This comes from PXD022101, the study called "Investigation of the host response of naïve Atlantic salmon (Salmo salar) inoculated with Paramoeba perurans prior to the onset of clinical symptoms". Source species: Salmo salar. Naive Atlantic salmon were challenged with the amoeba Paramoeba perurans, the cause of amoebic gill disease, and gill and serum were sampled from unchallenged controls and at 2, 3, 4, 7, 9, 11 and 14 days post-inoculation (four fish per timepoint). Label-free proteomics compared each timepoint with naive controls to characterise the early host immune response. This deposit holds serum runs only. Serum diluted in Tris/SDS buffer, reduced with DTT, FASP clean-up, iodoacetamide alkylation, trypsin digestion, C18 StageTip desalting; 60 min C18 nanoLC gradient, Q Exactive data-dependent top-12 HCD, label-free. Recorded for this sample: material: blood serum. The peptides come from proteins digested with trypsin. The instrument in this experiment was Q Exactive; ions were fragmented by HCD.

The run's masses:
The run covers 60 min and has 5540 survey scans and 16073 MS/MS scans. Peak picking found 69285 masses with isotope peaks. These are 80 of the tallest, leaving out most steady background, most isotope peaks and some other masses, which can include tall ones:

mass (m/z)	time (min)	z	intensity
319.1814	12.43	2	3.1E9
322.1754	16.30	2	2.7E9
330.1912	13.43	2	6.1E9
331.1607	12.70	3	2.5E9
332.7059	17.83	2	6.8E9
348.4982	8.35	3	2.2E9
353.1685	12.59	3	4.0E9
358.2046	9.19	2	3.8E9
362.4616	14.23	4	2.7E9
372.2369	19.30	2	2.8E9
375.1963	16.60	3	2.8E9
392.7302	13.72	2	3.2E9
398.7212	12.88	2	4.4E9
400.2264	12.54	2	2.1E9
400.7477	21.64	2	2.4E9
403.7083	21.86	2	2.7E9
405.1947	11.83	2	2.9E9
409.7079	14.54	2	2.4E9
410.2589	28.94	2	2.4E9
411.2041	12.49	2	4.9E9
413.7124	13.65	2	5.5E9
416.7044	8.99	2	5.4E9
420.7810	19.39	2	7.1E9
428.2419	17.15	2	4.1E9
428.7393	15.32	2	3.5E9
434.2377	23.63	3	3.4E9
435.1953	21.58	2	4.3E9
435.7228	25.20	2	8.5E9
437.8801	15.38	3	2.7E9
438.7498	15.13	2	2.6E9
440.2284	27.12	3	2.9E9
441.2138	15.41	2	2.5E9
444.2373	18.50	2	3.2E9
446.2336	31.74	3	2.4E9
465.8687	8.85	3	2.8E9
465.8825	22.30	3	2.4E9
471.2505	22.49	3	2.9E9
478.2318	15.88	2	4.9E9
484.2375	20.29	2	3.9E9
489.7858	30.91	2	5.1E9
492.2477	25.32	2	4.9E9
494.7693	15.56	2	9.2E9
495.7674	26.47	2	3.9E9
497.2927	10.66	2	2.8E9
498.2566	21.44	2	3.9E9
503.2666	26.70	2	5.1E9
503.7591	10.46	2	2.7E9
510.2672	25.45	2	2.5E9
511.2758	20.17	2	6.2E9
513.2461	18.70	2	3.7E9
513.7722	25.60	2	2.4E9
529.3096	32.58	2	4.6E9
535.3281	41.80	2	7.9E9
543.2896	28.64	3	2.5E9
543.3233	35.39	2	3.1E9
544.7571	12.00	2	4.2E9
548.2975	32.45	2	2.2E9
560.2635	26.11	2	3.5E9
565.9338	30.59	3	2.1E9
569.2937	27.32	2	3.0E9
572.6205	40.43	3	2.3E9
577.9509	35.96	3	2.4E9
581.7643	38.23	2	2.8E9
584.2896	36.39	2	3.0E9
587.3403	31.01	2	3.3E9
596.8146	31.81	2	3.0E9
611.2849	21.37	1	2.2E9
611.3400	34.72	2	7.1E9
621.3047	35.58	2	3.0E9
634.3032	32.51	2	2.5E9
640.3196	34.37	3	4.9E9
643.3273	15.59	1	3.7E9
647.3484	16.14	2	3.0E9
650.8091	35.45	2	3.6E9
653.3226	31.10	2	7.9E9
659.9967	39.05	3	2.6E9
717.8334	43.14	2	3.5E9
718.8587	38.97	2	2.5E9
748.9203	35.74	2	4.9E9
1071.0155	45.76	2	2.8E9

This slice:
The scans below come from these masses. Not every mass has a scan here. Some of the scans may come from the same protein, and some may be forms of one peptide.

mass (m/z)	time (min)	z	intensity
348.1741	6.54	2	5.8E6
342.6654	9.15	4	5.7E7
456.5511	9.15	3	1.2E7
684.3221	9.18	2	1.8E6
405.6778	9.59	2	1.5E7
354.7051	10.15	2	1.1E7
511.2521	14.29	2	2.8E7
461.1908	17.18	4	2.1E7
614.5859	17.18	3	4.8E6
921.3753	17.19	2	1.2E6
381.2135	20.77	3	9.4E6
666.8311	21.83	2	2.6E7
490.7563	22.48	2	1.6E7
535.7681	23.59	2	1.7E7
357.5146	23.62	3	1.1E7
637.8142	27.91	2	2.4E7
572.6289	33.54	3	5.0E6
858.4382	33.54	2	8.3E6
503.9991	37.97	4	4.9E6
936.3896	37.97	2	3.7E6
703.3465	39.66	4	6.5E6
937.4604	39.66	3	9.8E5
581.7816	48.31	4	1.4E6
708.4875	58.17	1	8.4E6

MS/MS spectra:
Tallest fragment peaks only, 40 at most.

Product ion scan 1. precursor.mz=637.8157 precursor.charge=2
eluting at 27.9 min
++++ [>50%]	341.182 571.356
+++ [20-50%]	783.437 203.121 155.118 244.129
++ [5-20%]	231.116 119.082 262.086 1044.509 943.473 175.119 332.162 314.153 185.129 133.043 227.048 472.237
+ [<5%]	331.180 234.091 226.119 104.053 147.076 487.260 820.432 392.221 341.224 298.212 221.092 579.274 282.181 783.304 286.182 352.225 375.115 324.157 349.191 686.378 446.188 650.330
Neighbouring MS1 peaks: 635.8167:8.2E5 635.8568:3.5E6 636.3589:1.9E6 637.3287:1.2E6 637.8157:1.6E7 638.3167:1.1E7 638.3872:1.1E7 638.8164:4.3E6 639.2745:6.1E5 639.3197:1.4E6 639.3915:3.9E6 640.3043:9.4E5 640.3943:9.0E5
Annotation: 175.119: y1 | 571.356: y5 | 286.182: y5++ | 686.378: y6 | 783.437: y7 | 392.221: y7++ | 943.473: y8 | 472.237: y8++ | 1044.509: y9 | 231.116: b2 | 332.162: b3 | 579.274: y10-H2O++ | 314.153: b3-H2O | 203.121: a2 | 234.091: internal TC[Carbamidomethyl]-CO | 262.086: internal TC[Carbamidomethyl] | 104.053: Imm-M | 133.043: Imm-C(cam)
Peptide candidates:
  VMTC[Carbamidomethyl]PDPSVLR | 0.99
Source protein: C3/C5 convertase (LOC106569366, A0A1S3LZP4)

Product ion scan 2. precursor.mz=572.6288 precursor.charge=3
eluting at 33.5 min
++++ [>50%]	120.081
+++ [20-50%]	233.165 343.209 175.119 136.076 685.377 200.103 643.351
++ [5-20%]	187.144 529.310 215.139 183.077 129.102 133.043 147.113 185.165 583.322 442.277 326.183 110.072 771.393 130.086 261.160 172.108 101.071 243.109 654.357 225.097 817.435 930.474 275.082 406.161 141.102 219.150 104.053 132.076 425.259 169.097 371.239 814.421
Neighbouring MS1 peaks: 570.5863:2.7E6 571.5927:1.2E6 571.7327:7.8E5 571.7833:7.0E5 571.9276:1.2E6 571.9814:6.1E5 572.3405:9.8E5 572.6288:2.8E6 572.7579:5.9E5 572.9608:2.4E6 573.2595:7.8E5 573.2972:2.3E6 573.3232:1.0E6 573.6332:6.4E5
Annotation: 175.119: y1 | 343.209: y3 | 172.108: y3++ | 442.277: y4 | 529.310: y5 | 643.351: y6 | 200.103: b2 | 326.183: y3-NH3 | 183.077: b2-NH3 | 141.102: internal PA-CO | 169.097: internal PA | 233.165: internal FL-CO | 243.109: internal NQ | 261.160: internal FL | 406.161: internal EEF | 101.071: Imm-Q | 120.081: Imm-F
Peptide candidates:
  AQEEFLLNQNSVPAR | 0.90
Source protein: C3/C5 convertase (LOC106569366, A0A1S3LZP4)

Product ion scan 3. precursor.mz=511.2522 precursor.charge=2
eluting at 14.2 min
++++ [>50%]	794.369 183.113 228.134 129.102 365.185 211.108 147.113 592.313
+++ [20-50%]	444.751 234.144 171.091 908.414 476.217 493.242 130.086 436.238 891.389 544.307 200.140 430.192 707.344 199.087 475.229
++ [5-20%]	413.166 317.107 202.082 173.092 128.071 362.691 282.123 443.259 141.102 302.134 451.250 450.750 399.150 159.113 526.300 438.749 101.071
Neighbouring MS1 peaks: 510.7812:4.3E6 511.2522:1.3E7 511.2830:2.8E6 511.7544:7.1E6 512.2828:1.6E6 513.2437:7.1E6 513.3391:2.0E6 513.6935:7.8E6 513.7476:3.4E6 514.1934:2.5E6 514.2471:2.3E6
Annotation: 147.113: y1 | 234.144: y2 | 365.185: y3 | 493.242: y4 | 592.313: y5 | 707.344: y6 | 794.369: y7 | 908.414: y8 | 228.134: b2 | 430.192: b4 | 129.102: y1-H2O | 130.086: y1-NH3 | 475.229: y4-H2O | 476.217: y4-NH3 | 891.389: y8-NH3 | 211.108: b2-NH3 | 413.166: b4-NH3 | 200.140: a2 | 202.082: internal NS | 302.134: internal SDV | 317.107: internal NSD | 101.071: Imm-Q
Peptide candidates:
  LNSDVQMSK | 0.99
Source protein: C3/C5 convertase (LOC106569366, A0A1S3LZP4)

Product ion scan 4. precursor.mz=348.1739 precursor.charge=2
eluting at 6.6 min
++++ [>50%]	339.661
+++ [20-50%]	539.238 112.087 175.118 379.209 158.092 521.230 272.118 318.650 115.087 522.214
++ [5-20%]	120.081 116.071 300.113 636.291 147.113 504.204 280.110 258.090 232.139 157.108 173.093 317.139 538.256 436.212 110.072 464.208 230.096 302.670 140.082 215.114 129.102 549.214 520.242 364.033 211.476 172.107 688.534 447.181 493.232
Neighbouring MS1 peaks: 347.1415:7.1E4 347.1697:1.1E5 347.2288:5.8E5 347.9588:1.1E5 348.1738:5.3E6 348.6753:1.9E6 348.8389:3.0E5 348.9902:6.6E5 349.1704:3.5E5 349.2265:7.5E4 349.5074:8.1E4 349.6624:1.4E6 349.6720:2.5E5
Annotation: no assignments
Peptide candidates: no peptide assigned

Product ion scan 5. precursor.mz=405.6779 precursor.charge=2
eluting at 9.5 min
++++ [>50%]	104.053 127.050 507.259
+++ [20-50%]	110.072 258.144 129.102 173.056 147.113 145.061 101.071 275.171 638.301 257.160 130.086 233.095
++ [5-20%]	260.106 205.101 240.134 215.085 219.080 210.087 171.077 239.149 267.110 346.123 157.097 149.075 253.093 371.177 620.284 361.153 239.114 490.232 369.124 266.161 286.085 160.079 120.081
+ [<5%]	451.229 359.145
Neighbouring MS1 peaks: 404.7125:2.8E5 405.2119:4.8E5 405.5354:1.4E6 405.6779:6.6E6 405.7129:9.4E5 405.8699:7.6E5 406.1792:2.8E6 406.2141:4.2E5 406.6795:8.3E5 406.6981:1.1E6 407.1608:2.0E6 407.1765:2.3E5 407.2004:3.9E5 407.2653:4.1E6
Annotation: 147.113: y1 | 275.171: y2 | 507.259: y4 | 638.301: y5 | 173.056: b2 | 129.102: y1-H2O | 130.086: y1-NH3 | 257.160: y2-H2O | 258.144: y2-NH3 | 490.232: y4-NH3 | 620.284: y5-H2O | 286.085: b3-H2O | 145.061: a2 | 205.101: internal MT-CO | 215.085: internal MT-H2O | 233.095: internal MT | 260.106: internal MQ | 361.153: internal TMQ | 101.071: Imm-Q | 104.053: Imm-M
Peptide candidates:
  GDMTMQK | 0.75
Source protein: Ribonuclease-like 3 (LOC106604501, A0A1S3RS25), if the peptide is right

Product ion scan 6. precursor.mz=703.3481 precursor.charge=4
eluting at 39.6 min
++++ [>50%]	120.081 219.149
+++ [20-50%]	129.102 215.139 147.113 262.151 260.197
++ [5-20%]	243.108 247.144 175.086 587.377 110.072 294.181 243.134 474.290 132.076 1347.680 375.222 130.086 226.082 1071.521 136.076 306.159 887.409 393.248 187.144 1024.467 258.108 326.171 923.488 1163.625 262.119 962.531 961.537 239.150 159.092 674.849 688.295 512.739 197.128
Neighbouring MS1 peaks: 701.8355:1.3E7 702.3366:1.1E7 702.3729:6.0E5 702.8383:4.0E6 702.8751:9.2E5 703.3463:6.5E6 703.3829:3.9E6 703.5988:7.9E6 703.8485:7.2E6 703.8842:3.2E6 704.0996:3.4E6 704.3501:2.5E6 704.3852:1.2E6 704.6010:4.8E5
Annotation: 147.113: y1 | 294.181: y2 | 393.248: y3 | 197.128: y3++ | 887.409: y7 | 1024.467: y8 | 512.739: y8++ | 1347.680: y11 | 923.488: y15++ | 247.144: b2 | 129.102: y1-H2O | 130.086: y1-NH3 | 219.149: a2 | 187.144: internal TL-CO | 215.139: internal TL | 243.108: internal NQ | 258.108: internal QE | 262.119: internal FN | 110.072: Imm-H | 120.081: Imm-F | 136.076: Imm-Y
Peptide candidates:
  VFNQEDMTLEQKPIIHSEYDVFK | 0.90
Source protein: C3/C5 convertase (LOC106569366, A0A1S3LZP4)
Another precursor seems to contribute: ELTTNM[Oxidation]IIVDLK/2 at m/z 703.38, with 243.134: b2 | 260.197: y2 | 375.222: y3 | 474.290: y4 | 587.377: y5 | 961.537: y8 | 1163.625: y10

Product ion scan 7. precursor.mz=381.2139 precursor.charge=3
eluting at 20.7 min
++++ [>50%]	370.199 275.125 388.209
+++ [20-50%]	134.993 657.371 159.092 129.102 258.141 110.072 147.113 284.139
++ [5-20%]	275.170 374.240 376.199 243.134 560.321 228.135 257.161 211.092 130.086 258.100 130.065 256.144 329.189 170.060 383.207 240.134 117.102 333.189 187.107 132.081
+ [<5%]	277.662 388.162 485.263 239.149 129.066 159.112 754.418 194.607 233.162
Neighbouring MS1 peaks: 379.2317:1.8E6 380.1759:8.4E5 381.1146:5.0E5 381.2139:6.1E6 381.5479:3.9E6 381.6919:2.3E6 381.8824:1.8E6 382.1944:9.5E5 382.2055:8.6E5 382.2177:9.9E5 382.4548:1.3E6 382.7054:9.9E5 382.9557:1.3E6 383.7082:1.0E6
Annotation: 147.113: y1 | 275.170: y2 | 374.240: y3 | 560.321: y4 | 657.371: y5 | 329.189: y5++ | 754.418: y6 | 275.125: b2 | 388.209: b3 | 194.607: b3++ | 485.263: b4 | 243.134: b4++ | 129.102: y1-H2O | 130.086: y1-NH3 | 257.161: y2-H2O | 258.141: y2-NH3 | 370.199: b3-H2O | 228.135: internal VQ | 256.144: internal PW-CO | 284.139: internal PW | 383.207: internal PWV | 110.072: Imm-H | 159.092: Imm-W
Peptide candidates:
  HHLPPWVQK | 0.90

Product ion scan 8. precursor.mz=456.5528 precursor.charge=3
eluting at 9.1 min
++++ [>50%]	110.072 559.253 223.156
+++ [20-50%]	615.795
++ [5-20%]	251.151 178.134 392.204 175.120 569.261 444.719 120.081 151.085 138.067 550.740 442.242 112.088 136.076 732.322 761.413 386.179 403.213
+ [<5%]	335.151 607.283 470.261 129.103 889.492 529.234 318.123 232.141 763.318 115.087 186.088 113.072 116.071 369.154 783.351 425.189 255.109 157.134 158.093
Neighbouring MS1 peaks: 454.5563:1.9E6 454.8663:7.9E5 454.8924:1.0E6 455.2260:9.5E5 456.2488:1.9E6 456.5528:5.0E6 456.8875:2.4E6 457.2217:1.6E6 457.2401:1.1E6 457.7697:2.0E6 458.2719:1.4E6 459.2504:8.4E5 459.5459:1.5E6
Annotation: 175.120: y1 | 335.151: y2 | 569.261: y4 | 732.322: y5 | 444.719: y6++ | 559.253: y9++ | 615.795: y10++ | 251.151: b2 | 158.093: y1-NH3 | 318.123: y2-NH3 | 550.740: y9-NH3++ | 607.283: y10-NH3++ | 223.156: a2 | 386.179: internal GGDR | 110.072: Imm-H | 112.088: Imm-R-NH3 | 136.076: Imm-Y
Peptide candidates:
  HIGGDRYPHC[Carbamidomethyl]R | 0.99
Source protein: Ribonuclease-like 3 (LOC106604501, A0A1S3RS25)

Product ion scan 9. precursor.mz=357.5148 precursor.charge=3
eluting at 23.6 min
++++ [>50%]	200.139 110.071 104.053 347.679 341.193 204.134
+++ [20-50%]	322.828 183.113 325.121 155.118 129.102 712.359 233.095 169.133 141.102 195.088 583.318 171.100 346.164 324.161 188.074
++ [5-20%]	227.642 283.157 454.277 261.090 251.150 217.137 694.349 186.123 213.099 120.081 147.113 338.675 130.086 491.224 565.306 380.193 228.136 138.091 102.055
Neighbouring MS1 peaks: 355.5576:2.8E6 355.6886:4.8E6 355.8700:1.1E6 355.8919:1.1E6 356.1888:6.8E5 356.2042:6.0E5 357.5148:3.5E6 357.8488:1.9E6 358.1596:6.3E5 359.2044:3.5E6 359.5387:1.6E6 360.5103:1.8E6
Annotation: 147.113: y1 | 204.134: y2 | 341.193: y3 | 171.100: y3++ | 454.277: y4 | 227.642: y4++ | 583.318: y5 | 712.359: y6 | 228.136: b2 | 129.102: y1-H2O | 130.086: y1-NH3 | 186.123: y2-H2O | 565.306: y5-H2O | 283.157: y5-H2O++ | 694.349: y6-H2O | 347.679: y6-H2O++ | 200.139: a2 | 195.088: internal HG | 233.095: internal ME-CO | 251.150: internal IH | 261.090: internal ME | 380.193: internal EIH | 102.055: Imm-E | 104.053: Imm-M | 110.071: Imm-H
Peptide candidates:
  NLMEEIHGK | 0.99
Source protein: C3/C5 convertase (LOC106569366, A0A1S3LZP4)

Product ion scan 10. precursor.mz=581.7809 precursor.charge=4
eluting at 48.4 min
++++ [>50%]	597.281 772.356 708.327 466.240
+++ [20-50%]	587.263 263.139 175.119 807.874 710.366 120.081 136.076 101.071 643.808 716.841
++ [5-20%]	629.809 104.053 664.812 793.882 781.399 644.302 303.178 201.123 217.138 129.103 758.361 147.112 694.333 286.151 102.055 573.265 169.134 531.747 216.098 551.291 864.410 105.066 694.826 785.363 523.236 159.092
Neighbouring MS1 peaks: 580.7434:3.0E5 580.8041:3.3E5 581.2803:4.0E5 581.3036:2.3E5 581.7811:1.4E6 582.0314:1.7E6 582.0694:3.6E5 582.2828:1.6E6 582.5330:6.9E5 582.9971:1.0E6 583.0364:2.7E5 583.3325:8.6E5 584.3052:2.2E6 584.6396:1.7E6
Annotation: no assignments
Peptide candidates: no reliable match

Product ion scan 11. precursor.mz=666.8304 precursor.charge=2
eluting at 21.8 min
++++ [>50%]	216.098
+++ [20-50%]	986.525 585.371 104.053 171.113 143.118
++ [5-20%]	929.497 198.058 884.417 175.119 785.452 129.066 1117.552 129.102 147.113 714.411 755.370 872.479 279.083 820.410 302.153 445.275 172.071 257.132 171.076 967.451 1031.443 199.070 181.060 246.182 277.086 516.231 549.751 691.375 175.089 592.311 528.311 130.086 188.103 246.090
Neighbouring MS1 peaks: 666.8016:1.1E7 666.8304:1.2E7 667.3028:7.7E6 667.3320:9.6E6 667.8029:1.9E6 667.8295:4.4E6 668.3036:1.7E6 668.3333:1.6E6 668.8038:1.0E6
Annotation: 175.119: y1 | 585.371: y5 | 714.411: y6 | 785.452: y7 | 872.479: y8 | 929.497: y9 | 986.525: y10 | 1117.552: y11 | 216.098: b2 | 199.070: b2-NH3 | 188.103: a2 | 246.090: internal NM | 104.053: Imm-M
Peptide candidates:
  TNMGGSAEPTVIR | 0.99
Source protein: C3/C5 convertase (LOC106569366, A0A1S3LZP4)
Another precursor seems to contribute: VAMM[Oxidation]EYM[Oxidation]AQVK/2 at m/z 666.80, with 147.113: y1 | 171.113: b2 | 246.182: y2 | 302.153: b3 | 445.275: y4 | 592.311: y5 | 755.370: y6 | 884.417: y7

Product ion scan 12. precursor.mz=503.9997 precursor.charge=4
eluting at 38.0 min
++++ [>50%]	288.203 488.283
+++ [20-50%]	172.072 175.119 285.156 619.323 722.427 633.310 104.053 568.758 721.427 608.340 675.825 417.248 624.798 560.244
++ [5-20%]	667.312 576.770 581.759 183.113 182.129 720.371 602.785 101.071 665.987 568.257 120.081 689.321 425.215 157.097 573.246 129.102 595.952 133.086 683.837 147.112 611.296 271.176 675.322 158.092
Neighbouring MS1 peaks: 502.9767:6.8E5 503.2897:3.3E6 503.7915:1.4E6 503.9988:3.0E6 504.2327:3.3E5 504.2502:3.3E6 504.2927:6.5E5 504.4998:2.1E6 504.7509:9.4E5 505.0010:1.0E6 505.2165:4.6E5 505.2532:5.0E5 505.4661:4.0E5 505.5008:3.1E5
Annotation: no assignments
Peptide candidates: no confident match

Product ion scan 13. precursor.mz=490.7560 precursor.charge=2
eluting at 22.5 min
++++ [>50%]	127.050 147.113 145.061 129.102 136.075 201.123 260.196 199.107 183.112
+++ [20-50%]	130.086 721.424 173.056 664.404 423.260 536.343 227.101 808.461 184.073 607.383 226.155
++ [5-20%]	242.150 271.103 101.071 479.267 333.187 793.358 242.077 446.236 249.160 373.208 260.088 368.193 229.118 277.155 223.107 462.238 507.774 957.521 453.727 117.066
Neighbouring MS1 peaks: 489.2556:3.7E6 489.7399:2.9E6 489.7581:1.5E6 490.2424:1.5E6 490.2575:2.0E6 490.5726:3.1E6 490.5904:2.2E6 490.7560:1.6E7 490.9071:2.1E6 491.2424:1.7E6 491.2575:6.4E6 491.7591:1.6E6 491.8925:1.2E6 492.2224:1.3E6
Annotation: 147.113: y1 | 260.196: y2 | 423.260: y3 | 536.343: y4 | 607.383: y5 | 664.404: y6 | 721.424: y7 | 808.461: y8 | 173.056: b2 | 260.088: b3 | 129.102: y1-H2O | 130.086: y1-NH3 | 453.727: y9-NH3++ | 242.077: b3-H2O | 145.061: a2 | 242.150: internal GAL | 249.160: internal LY-CO | 277.155: internal LY | 136.075: Imm-Y
Peptide candidates:
  GDSGGALYLK | 0.99
Source protein: C3/C5 convertase (LOC106569366, A0A1S3LZP4)

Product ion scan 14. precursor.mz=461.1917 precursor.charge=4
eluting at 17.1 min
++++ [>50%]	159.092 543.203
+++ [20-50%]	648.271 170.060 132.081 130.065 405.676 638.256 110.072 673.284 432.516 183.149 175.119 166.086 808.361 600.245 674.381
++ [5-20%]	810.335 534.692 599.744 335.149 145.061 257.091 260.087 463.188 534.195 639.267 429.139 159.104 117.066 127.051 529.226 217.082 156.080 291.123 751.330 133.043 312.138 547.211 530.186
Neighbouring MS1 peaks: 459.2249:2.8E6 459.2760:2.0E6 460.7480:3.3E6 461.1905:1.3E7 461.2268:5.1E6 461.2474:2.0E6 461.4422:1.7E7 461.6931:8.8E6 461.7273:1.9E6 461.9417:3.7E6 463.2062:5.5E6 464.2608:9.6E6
Annotation: 175.119: y1 | 335.149: y2 | 529.226: y4 | 673.284: y6 | 810.335: y7 | 405.676: y7++ | 463.188: y8++ | 543.203: y9++ | 599.744: y10++ | 648.271: y11++ | 432.516: y11+++ | 547.211: b5 | 534.195: y9-H2O++ | 534.692: y9-NH3++ | 639.267: y11-H2O++ | 117.066: internal SG-CO | 127.051: internal SG-H2O | 145.061: internal SG | 217.082: internal DT | 260.087: internal SGD | 110.072: Imm-H | 133.043: Imm-C(cam) | 159.092: Imm-W | 600.245: y10++ iso1
Peptide candidates:
  WSGDTPIC[Carbamidomethyl]DHGSGHC[Carbamidomethyl]R | 0.99
Source protein: C3/C5 convertase (LOC106569366, A0A1S3LZP4)

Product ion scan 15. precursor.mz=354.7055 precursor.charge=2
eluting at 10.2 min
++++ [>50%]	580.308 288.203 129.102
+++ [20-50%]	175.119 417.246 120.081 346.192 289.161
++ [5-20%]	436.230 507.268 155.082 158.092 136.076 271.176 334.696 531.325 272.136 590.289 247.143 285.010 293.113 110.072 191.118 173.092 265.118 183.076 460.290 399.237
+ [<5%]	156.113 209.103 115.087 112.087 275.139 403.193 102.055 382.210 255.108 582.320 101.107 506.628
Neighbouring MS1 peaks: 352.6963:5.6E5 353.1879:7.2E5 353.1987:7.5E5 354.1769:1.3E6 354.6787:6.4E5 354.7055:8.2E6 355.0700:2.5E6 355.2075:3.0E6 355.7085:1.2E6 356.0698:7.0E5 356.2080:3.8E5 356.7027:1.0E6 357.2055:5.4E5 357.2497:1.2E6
Annotation: 580.308: y6 | 129.102: y1-H2O | 101.107: a1 | 346.192: precursor-NH3++ | 120.081: Imm-F
Peptide candidates:
  KGASAFK | 0.60
Source protein: Ankycorbin isoform X1 (LOC106568157, A0A1S3LSA8), if the peptide is right

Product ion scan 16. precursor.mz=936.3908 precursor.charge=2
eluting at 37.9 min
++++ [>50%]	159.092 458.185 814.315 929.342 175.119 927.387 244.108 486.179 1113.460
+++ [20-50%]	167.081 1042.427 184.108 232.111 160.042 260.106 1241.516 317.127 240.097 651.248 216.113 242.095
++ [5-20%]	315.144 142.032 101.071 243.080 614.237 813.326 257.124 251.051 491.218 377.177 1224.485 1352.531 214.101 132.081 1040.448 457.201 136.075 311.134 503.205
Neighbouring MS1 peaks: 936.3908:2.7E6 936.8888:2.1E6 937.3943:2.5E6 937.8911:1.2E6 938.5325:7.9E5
Annotation: 175.119: y1 | 377.177: y3 | 491.218: y4 | 651.248: y5 | 814.315: y6 | 929.342: y7 | 1042.427: y8 | 1113.460: y9 | 1241.516: y10 | 260.106: b2 | 317.127: b3 | 503.205: b4 | 1224.485: y10-NH3 | 242.095: b2-H2O | 243.080: b2-NH3 | 486.179: b4-NH3 | 614.237: b5-NH3 | 813.326: b7-NH3 | 101.071: a1 | 232.111: a2 | 927.387: precursor-H2O++ | 216.113: internal GW-CO | 244.108: internal GW | 257.124: internal QQ | 315.144: internal WQ | 136.075: Imm-Y | 159.092: Imm-W
Peptide candidates:
  QMGWQQALDYC[Carbamidomethyl]NSDR | 0.99
Source protein: Snaclec 1 (LOC106578890, A0A1S3NEN6)

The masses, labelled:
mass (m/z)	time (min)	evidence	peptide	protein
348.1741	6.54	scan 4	not assigned	-
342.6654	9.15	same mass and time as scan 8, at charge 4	HIGGDRYPHC[Carbamidomethyl]R	Ribonuclease-like 3 (A0A1S3RS25)
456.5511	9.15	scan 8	HIGGDRYPHC[Carbamidomethyl]R	Ribonuclease-like 3 (A0A1S3RS25)
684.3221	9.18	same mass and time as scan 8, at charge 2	HIGGDRYPHC[Carbamidomethyl]R	Ribonuclease-like 3 (A0A1S3RS25)
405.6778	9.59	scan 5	GDMTMQK (uncertain)	Ribonuclease-like 3 (A0A1S3RS25), if the peptide is right
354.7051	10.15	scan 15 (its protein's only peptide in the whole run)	KGASAFK (uncertain)	Ankycorbin isoform X1 (A0A1S3LSA8), if the peptide is right (rests on one peptide)
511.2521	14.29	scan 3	LNSDVQMSK	C3/C5 convertase (A0A1S3LZP4)
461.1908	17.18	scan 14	WSGDTPIC[Carbamidomethyl]DHGSGHC[Carbamidomethyl]R	C3/C5 convertase (A0A1S3LZP4)
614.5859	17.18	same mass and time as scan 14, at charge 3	WSGDTPIC[Carbamidomethyl]DHGSGHC[Carbamidomethyl]R	C3/C5 convertase (A0A1S3LZP4)
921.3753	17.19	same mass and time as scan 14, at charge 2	WSGDTPIC[Carbamidomethyl]DHGSGHC[Carbamidomethyl]R	C3/C5 convertase (A0A1S3LZP4)
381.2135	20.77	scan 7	HHLPPWVQK	-
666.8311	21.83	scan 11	TNMGGSAEPTVIR	C3/C5 convertase (A0A1S3LZP4)
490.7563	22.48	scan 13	GDSGGALYLK	C3/C5 convertase (A0A1S3LZP4)
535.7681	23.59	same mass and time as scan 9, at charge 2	NLMEEIHGK	C3/C5 convertase (A0A1S3LZP4)
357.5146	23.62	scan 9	NLMEEIHGK	C3/C5 convertase (A0A1S3LZP4)
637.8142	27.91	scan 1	VMTC[Carbamidomethyl]PDPSVLR	C3/C5 convertase (A0A1S3LZP4)
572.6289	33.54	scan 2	AQEEFLLNQNSVPAR	C3/C5 convertase (A0A1S3LZP4)
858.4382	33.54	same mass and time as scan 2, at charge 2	AQEEFLLNQNSVPAR	C3/C5 convertase (A0A1S3LZP4)
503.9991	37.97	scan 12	not assigned	-
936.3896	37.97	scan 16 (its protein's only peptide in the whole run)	QMGWQQALDYC[Carbamidomethyl]NSDR	Snaclec 1 (A0A1S3NEN6) (rests on one peptide)
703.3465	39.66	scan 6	VFNQEDMTLEQKPIIHSEYDVFK	C3/C5 convertase (A0A1S3LZP4)
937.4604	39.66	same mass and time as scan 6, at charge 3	VFNQEDMTLEQKPIIHSEYDVFK	C3/C5 convertase (A0A1S3LZP4)
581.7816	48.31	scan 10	not assigned	-
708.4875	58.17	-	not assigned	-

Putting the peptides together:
- Scans 1, 2, 3, 6, 9, 11, 13 and 14: 8 peptides of C3/C5 convertase (LOC106569366, A0A1S3LZP4). These scans cover residues 88-98, 139-154, 375-387, 390-398, 524-546, 565-573, 600-614 and 677-686 of its 753 residues.